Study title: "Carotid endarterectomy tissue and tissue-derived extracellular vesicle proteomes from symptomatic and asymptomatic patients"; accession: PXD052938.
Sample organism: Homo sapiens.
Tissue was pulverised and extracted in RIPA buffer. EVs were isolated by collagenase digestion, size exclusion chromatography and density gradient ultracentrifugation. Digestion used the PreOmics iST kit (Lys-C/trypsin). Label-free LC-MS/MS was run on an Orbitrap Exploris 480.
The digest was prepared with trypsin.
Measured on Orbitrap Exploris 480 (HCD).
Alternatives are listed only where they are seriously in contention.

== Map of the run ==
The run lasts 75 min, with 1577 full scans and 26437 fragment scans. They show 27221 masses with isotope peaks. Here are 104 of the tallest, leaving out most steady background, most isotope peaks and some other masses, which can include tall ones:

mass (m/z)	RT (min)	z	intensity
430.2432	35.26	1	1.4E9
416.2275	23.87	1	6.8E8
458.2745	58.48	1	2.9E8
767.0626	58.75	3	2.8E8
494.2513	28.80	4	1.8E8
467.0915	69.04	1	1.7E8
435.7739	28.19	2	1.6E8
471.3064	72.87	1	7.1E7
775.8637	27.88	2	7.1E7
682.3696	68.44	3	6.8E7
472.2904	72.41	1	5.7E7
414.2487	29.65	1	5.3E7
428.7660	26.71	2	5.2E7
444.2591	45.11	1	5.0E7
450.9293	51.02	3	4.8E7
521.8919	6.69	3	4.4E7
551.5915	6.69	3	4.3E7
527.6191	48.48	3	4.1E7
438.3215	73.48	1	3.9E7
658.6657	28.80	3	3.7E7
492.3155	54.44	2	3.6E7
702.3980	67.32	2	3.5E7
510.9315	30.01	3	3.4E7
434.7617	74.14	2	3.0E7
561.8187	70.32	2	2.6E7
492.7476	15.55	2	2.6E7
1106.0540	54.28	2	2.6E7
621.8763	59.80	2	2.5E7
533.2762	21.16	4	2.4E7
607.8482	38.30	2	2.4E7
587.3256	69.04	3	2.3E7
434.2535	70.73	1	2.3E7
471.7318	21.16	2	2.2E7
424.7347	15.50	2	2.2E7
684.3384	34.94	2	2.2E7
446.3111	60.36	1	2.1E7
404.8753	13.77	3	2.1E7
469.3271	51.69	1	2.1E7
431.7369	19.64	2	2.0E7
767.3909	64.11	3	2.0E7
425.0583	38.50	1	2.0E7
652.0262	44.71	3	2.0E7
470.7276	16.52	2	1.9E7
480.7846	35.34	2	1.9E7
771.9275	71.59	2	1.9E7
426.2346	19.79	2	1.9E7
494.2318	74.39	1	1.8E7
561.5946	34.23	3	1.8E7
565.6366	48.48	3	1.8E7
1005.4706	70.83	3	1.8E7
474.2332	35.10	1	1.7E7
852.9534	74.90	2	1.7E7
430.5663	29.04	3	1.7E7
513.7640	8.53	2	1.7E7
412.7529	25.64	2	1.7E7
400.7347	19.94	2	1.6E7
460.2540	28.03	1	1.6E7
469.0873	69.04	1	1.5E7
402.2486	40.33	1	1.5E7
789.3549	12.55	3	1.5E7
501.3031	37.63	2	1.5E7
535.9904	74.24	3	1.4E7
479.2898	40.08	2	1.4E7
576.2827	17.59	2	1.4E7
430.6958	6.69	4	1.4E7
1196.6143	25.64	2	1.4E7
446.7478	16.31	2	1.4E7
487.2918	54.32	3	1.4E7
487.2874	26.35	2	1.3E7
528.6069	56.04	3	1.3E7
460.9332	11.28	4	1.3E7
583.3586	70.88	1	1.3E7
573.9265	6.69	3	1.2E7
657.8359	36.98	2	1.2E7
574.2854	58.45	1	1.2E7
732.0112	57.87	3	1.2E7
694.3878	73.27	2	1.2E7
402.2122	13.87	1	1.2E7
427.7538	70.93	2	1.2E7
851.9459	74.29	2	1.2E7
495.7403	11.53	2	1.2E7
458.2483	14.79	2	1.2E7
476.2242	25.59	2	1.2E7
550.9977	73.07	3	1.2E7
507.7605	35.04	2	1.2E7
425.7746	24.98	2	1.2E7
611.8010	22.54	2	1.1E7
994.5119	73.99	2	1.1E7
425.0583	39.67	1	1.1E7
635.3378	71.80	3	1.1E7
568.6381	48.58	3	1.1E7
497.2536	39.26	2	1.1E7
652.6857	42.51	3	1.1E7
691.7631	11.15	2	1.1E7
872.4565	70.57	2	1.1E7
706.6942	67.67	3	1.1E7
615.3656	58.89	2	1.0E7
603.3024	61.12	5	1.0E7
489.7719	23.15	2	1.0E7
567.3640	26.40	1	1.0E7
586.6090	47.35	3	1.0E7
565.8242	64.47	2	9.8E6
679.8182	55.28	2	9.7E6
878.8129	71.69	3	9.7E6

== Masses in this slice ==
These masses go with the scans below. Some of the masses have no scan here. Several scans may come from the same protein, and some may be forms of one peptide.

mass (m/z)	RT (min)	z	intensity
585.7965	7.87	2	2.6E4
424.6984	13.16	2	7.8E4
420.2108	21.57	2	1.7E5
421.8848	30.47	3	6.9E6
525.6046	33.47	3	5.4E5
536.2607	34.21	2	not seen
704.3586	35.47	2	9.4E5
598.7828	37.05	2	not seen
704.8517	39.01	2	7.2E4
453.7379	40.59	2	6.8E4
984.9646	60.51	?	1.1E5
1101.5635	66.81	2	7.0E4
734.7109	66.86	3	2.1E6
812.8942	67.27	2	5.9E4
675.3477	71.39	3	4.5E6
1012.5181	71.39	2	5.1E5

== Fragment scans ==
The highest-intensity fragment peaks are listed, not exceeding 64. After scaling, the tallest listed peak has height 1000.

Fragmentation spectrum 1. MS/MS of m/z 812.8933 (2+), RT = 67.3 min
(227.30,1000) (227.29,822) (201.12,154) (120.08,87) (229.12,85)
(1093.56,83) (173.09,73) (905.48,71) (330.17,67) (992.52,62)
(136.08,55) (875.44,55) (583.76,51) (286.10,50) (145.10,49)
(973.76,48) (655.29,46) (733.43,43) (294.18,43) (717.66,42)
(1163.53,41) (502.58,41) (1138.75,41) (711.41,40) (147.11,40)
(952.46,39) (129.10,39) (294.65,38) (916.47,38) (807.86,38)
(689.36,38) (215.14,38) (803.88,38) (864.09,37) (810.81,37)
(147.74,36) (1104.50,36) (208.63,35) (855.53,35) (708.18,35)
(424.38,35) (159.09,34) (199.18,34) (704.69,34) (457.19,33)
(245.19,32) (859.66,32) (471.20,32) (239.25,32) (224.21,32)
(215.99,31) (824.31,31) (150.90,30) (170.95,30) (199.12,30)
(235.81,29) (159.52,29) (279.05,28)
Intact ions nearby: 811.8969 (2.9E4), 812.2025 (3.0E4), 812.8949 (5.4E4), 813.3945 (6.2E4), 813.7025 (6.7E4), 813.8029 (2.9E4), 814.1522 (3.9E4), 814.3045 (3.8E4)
Sequence: DITSDTSGDFRNALL
Match confidence: 0.90
Peak identities: 201.12 -> a2; 120.08 -> immonium F; 229.12 -> b2; 1093.56 -> y10; 905.48 -> y8; 330.17 -> b3; 992.52 -> y9; 655.29 -> b12^2; 733.43 -> y6; 803.88 -> prec-18^2; 245.19 -> y2

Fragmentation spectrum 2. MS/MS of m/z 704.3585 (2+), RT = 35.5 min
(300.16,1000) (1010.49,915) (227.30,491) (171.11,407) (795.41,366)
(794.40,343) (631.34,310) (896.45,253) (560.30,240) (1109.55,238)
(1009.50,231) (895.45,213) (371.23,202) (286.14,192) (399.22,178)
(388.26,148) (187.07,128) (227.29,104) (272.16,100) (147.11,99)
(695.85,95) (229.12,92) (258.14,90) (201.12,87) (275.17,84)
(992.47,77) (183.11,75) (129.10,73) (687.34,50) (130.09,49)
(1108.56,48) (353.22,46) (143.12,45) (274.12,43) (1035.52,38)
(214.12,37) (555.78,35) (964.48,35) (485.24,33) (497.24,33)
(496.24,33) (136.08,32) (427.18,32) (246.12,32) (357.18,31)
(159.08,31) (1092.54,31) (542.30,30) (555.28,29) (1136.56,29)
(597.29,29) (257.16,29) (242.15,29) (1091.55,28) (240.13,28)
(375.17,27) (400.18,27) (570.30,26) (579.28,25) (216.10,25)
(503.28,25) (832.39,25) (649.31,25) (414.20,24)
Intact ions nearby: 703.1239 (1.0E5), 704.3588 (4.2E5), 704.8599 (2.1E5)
Sequence: LGEVNTYAGDLQK
Match confidence: 0.99
Peak identities: 300.16 -> b3; 171.11 -> b2; 794.40 -> y7; 631.34 -> y6; 560.30 -> y5; 1009.50 -> y9; 895.45 -> y8; 371.23 -> y3-17; 286.14 -> internal GEV; 399.22 -> b4; 388.26 -> y3; 187.07 -> internal GE; 272.16 -> a3; 147.11 -> y1; 229.12 -> internal EV; 258.14 -> y2-17; 201.12 -> internal EV-28; 275.17 -> y2; 992.47 -> y9-17; 129.10 -> y1-18; 130.09 -> y1-17; 1108.56 -> y10; 143.12 -> a2; 214.12 -> internal VN; 496.24 -> b5-17; 136.08 -> immonium Y; 357.18 -> internal DLQ; 159.08 -> internal GE-28; 597.29 -> b6-17; 257.16 -> y2-18; 242.15 -> internal LQ; 1091.55 -> y10-17; 400.18 -> internal GEVN; 216.10 -> internal NT; 503.28 -> y4; 414.20 -> internal GDLQ

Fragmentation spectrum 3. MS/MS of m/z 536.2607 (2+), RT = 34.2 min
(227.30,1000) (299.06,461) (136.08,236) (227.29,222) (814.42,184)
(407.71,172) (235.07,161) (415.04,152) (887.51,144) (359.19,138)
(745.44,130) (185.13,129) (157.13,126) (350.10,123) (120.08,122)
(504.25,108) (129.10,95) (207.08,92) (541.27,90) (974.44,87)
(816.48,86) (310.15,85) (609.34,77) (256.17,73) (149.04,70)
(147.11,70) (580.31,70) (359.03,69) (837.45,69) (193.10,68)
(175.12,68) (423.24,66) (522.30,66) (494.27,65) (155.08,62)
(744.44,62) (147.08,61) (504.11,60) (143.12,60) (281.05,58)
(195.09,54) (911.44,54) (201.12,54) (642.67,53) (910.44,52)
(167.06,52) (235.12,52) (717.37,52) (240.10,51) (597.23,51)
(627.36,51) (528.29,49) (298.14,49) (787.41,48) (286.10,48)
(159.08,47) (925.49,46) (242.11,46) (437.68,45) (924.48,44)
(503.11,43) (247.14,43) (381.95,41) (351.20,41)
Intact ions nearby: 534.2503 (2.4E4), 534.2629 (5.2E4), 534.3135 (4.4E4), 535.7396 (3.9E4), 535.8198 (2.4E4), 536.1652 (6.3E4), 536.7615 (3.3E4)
Sequence: M(ox)SDLSVIGHP
Match confidence: 0.90
Peak identities: 235.07 -> b2; 350.10 -> b3; 207.08 -> a2; 310.15 -> y3; 609.34 -> y6; 837.45 -> y8; 423.24 -> y4; 522.30 -> y5; 235.12 -> y2-18; 286.10 -> b3-64; 925.49 -> y9 isotope; 924.48 -> y9

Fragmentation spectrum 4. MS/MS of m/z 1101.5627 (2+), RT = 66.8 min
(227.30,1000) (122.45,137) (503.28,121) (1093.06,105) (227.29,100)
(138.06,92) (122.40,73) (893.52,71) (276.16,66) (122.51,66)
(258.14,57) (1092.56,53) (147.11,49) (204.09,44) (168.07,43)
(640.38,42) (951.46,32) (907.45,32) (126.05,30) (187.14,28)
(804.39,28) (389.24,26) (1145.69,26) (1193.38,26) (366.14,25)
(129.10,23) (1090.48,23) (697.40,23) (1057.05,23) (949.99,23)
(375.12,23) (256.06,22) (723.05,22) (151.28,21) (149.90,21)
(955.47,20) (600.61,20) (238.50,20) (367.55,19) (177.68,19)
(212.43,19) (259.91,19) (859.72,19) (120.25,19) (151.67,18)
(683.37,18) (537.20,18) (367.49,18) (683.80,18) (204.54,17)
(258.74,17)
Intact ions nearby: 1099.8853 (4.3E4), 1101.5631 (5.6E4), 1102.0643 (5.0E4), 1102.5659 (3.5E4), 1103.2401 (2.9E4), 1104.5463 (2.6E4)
Sequence: LREQLGPVTQEFWDNLEK
Match confidence: 0.99
Peak identities: 503.28 -> y4; 1093.06 -> prec-18^2 isotope; 893.52 -> b8; 276.16 -> y2; 258.14 -> y2-18; 1092.56 -> prec-18^2; 147.11 -> y1; 640.38 -> b5; 951.46 -> y7; 907.45 -> b15^2; 804.39 -> y6; 389.24 -> y3; 129.10 -> y1-18; 697.40 -> b6; 955.47 -> b16-17^2

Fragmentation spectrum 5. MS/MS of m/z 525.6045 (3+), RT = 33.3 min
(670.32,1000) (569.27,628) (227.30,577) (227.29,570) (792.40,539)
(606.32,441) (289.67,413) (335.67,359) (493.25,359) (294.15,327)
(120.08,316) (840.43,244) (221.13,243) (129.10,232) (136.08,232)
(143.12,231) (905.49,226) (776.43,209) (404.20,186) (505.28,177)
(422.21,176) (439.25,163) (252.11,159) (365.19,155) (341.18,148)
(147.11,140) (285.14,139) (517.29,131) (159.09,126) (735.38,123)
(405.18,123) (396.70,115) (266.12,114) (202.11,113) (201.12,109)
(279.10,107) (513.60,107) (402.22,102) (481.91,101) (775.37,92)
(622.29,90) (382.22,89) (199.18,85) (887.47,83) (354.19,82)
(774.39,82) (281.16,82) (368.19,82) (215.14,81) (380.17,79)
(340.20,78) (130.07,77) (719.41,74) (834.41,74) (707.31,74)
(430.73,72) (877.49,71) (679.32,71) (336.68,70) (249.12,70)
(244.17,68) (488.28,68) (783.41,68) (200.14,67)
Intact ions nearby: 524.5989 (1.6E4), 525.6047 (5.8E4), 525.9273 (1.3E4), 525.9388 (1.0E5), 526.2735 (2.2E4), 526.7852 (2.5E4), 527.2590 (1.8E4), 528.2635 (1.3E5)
Sequence: LNHQLEGLTFQM(ox)K
Match confidence: 0.99
Peak identities: 670.32 -> y5; 569.27 -> y4; 792.40 -> b7; 606.32 -> y5-64; 335.67 -> y5^2; 493.25 -> b4; 294.15 -> y2; 120.08 -> immonium F; 840.43 -> y7; 221.13 -> internal TF-28; 129.10 -> y1-18; 905.49 -> b8; 776.43 -> y7-64; 404.20 -> y3-18; 505.28 -> y4-64; 422.21 -> y3; 252.11 -> internal NH; 365.19 -> b3; 147.11 -> y1; 285.14 -> y4^2; 735.38 -> b6; 405.18 -> y3-17; 396.70 -> b7^2; 266.12 -> internal HQ; 775.37 -> b7-17; 887.47 -> b8-18; 774.39 -> b7-18; 368.19 -> b6^2; 215.14 -> internal LT; 380.17 -> internal NHQ; 719.41 -> y6-64; 877.49 -> a8; 249.12 -> internal TF; 783.41 -> y6; 200.14 -> a2

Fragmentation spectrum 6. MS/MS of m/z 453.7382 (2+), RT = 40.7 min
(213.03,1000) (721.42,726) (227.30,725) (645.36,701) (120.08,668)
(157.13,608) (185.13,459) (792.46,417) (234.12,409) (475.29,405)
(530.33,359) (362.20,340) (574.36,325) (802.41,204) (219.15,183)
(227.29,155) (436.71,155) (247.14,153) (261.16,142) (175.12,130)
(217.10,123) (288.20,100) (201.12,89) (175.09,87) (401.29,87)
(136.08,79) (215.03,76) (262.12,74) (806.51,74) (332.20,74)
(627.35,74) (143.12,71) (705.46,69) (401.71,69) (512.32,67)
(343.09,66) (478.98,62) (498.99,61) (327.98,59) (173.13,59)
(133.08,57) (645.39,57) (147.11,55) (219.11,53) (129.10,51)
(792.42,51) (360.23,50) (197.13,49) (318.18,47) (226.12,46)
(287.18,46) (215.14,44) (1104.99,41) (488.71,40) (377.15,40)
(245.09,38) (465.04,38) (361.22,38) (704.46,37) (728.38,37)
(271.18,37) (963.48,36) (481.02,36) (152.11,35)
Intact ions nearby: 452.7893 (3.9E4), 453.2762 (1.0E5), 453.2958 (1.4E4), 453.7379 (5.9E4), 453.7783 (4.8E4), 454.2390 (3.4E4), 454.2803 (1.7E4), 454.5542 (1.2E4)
Sequence: NFDEILR
Match confidence: 0.99
Peak identities: 645.36 -> y5; 120.08 -> immonium F; 234.12 -> a2; 530.33 -> y4; 175.12 -> y1; 288.20 -> y2; 401.29 -> y3; 262.12 -> b2; 627.35 -> y5-18; 512.32 -> y4-18; 792.42 -> y6; 377.15 -> b3; 245.09 -> b2-17; 271.18 -> y2-17

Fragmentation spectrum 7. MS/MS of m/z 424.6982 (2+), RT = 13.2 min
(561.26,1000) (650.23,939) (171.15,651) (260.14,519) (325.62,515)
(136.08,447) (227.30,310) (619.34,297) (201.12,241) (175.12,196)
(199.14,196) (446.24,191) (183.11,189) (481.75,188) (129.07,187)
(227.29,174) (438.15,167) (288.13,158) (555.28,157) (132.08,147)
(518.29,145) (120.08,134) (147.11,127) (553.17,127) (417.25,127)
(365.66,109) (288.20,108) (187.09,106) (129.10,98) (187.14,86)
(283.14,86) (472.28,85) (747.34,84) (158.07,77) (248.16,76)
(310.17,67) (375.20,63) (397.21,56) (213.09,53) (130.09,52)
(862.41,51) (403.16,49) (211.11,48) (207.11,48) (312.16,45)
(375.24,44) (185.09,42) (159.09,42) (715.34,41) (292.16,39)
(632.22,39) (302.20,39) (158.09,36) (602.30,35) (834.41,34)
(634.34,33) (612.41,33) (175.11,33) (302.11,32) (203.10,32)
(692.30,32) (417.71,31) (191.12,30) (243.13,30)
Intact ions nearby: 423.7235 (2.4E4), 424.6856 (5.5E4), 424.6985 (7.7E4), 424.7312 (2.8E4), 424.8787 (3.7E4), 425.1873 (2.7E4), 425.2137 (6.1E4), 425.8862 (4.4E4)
Sequence: TWDAAER
Match confidence: 0.99
Peak identities: 561.26 -> y5; 260.14 -> a2; 175.12 -> y1; 446.24 -> y4; 288.13 -> b2; 365.66 -> y6-17^2; 747.34 -> y6; 375.20 -> y3; 403.16 -> b3; 159.09 -> immonium W; 158.09 -> y1-17

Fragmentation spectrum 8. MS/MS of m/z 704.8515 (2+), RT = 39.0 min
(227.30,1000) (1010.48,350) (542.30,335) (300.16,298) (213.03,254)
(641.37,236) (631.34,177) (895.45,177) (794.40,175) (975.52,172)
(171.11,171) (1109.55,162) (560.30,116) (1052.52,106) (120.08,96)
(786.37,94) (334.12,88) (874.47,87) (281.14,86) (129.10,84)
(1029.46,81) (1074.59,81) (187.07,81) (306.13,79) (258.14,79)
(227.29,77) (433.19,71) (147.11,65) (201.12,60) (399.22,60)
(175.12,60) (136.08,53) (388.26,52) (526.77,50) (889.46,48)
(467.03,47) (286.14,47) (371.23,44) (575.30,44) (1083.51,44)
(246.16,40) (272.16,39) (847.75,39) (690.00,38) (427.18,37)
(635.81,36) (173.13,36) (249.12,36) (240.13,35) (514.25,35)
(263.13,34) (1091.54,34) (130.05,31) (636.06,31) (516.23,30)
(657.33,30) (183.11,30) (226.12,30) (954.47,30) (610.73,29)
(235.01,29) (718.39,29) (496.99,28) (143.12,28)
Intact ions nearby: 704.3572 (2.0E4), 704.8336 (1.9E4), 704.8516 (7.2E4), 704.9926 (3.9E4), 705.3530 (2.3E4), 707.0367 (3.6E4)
Compared with scan 2, this peptide measures about 0.99 Da heavier. Shared peaks include that scan's b3, b4, y1, y3, y5, y6, y7 and y8. Shifted by that mass: that scan's y9 to 1010.48, y10 to 1109.55.
Sequence: LGEVN(deam)TYAGDLQK
Match confidence: 0.99
Peak identities: 1010.48 -> y9; 300.16 -> b3; 631.34 -> y6; 895.45 -> y8; 794.40 -> y7; 171.11 -> b2; 1109.55 -> y10; 560.30 -> y5; 129.10 -> y1-18; 258.14 -> y2-17; 147.11 -> y1; 399.22 -> b4; 136.08 -> immonium Y; 388.26 -> y3; 286.14 -> internal GEV; 371.23 -> y3-17; 272.16 -> a3; 514.25 -> b5; 1091.54 -> y10-18; 143.12 -> a2

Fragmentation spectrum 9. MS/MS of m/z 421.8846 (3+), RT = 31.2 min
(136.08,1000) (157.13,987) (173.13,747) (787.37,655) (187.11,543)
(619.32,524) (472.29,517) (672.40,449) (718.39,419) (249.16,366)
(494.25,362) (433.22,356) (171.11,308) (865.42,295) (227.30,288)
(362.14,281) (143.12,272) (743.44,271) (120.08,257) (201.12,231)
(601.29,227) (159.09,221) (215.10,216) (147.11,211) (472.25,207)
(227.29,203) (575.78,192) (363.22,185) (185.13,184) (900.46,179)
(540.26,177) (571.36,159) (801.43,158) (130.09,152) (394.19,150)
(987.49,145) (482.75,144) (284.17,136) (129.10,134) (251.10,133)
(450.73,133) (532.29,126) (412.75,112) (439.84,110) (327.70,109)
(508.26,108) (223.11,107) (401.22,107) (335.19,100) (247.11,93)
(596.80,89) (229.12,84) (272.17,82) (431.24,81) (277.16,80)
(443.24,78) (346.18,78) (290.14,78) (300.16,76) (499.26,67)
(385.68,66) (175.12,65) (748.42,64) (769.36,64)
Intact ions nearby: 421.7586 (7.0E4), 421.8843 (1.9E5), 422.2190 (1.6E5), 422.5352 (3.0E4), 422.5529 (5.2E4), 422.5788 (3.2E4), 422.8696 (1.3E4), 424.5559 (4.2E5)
Sequence: no confident match

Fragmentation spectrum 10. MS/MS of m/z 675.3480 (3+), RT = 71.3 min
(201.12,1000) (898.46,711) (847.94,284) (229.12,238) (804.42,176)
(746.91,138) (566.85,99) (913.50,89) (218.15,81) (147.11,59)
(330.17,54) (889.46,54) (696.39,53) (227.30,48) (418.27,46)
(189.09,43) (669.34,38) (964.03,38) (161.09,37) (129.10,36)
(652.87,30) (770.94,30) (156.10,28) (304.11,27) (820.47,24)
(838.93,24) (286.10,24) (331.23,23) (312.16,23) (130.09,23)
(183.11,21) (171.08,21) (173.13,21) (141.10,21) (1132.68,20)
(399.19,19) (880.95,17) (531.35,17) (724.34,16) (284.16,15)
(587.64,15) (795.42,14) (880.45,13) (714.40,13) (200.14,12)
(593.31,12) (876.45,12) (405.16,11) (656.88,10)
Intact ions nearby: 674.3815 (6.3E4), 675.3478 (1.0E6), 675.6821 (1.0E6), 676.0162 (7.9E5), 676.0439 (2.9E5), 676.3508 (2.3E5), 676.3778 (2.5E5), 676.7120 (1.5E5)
Compared with scan 1, the neutral mass is about 399.25 Da heavier. Recurring here: that scan's b2 and b3. Moved by the same mass: that scan's y6 to 1132.68 (y10 here).
Sequence: DITSDTSGDFRNALLSLAK
Match confidence: 0.99
Peak identities: 201.12 -> a2; 898.46 -> y17^2; 847.94 -> y16^2; 229.12 -> b2; 804.42 -> y15^2; 746.91 -> y14^2; 566.85 -> y10^2; 218.15 -> y2; 147.11 -> y1; 330.17 -> b3; 889.46 -> y17-18^2; 696.39 -> y13^2; 418.27 -> y4; 189.09 -> internal TS; 669.34 -> prec-18^3; 161.09 -> internal TS-28; 129.10 -> y1-18; 652.87 -> y12^2; 304.11 -> internal TSD; 838.93 -> y16-18^2; 286.10 -> internal TSD-18; 331.23 -> y3; 312.16 -> b3-18; 130.09 -> y1-17; 171.08 -> internal TS-18; 1132.68 -> y10; 399.19 -> b4-18; 531.35 -> y5; 795.42 -> y15-18^2; 200.14 -> y2-18; 405.16 -> internal TSDT

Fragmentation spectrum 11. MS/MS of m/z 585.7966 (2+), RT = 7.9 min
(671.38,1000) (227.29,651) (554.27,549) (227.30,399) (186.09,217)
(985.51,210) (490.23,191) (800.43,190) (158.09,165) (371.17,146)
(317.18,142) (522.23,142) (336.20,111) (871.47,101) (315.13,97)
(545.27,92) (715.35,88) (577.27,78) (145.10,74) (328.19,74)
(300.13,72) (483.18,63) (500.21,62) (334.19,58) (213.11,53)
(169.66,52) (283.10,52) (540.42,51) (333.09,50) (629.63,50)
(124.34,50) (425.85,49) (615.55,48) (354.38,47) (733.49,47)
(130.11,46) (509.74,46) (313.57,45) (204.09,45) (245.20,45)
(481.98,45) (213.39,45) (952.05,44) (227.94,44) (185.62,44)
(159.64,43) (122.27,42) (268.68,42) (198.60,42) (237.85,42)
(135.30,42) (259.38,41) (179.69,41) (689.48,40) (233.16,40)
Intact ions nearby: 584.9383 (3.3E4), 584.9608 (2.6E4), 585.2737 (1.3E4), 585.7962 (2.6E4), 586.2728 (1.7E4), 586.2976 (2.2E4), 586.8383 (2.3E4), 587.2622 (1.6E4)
Sequence: NANAEPAVQRT
Match confidence: 0.80
Other contenders: other, probability 0.20
Peak identities: 671.38 -> y6; 186.09 -> b2; 985.51 -> y9; 800.43 -> y7; 158.09 -> a2; 371.17 -> b4; 336.20 -> y6^2; 871.47 -> y8; 315.13 -> internal NAE; 300.13 -> b3; 483.18 -> b5-17; 500.21 -> b5; 283.10 -> b3-17

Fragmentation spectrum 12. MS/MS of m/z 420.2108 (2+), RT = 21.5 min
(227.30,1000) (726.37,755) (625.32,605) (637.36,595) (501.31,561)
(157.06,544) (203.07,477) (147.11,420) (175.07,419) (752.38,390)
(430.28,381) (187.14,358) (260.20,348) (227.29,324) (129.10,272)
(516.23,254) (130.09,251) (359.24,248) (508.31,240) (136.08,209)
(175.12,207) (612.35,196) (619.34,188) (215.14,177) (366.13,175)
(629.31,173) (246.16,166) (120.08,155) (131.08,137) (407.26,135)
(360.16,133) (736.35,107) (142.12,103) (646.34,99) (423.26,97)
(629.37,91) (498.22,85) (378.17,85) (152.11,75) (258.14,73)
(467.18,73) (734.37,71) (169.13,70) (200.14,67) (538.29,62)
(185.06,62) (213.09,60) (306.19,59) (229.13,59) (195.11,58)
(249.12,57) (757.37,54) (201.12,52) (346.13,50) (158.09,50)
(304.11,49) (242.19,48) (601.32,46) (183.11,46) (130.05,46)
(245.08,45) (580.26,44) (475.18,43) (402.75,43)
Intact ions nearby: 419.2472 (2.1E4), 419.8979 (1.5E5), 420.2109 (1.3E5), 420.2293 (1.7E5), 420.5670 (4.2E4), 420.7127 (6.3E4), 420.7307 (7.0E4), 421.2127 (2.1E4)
Sequence: SDETFLK
Match confidence: 0.99
Peak identities: 637.36 -> y5; 203.07 -> b2; 147.11 -> y1; 175.07 -> a2; 752.38 -> y6; 260.20 -> y2; 129.10 -> y1-18; 130.09 -> y1-17; 508.31 -> y4; 619.34 -> y5-18; 120.08 -> immonium F; 407.26 -> y3; 360.16 -> internal ETF-18; 378.17 -> internal ETF; 734.37 -> y6-18; 185.06 -> b2-18; 346.13 -> internal DET; 304.11 -> a3; 242.19 -> y2-18

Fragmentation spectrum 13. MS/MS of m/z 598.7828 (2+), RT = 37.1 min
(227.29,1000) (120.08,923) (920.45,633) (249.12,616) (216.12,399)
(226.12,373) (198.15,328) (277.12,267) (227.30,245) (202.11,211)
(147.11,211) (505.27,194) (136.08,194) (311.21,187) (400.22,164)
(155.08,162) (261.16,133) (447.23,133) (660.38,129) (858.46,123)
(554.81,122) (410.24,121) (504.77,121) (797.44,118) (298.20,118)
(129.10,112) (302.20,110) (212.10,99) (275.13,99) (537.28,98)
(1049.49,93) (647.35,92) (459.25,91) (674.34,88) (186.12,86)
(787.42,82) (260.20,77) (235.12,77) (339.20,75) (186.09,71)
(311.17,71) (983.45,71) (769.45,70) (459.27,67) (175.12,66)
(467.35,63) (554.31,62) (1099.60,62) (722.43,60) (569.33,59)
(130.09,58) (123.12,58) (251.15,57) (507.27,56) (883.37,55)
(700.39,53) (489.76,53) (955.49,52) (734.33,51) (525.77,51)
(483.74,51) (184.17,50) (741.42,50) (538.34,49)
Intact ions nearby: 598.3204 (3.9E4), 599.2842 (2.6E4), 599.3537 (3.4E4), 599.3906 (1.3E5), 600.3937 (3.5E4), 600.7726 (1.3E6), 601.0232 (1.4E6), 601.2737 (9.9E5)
Sequence: FEGSESLWNK
Match confidence: 0.99
Peak identities: 120.08 -> immonium F; 920.45 -> y8; 249.12 -> a2; 277.12 -> b2; 147.11 -> y1; 261.16 -> y2; 447.23 -> y3; 129.10 -> y1-18; 1049.49 -> y9; 647.35 -> y5; 130.09 -> y1-17

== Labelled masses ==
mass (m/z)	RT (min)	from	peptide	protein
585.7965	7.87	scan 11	NANAEPAVQRT (uncertain)	CD99, if the peptide is right
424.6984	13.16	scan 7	TWDAAER	VCAN
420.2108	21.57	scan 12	SDETFLK	GPNMB
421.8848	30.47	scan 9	unknown	-
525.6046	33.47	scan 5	LNHQLEGLTFQM(ox)K	APOA4
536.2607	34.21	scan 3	M(ox)SDLSVIGHP	VCAN
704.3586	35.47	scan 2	LGEVNTYAGDLQK	APOA4
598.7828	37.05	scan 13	FEGSESLWNK	MRC1
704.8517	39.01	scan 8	LGEVN(deam)TYAGDLQK	APOA4
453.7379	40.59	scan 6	NFDEILR	PRDX6
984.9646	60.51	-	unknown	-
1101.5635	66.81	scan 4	LREQLGPVTQEFWDNLEK	APOA1
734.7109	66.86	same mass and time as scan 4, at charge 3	LREQLGPVTQEFWDNLEK	APOA1
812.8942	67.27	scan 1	DITSDTSGDFRNALL	ANXA1
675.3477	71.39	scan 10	DITSDTSGDFRNALLSLAK	ANXA1
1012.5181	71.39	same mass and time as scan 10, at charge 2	DITSDTSGDFRNALLSLAK	ANXA1

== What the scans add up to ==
- Scans 1 and 10: 2 peptides of Annexin A1 (ANXA1, P04083). These scans cover residues 167-185 of its 346 residues.
- Scans 2, 5 and 8: 2 peptides of Apolipoprotein A-IV (APOA4, P06727). These scans cover residues 66-78 and 234-246 of its 396 residues.
- Scans 3 and 7: 2 peptides of Versican core protein (VCAN, P13611). These scans cover residues 1337-1346 and 3189-3195 of its 3396 residues.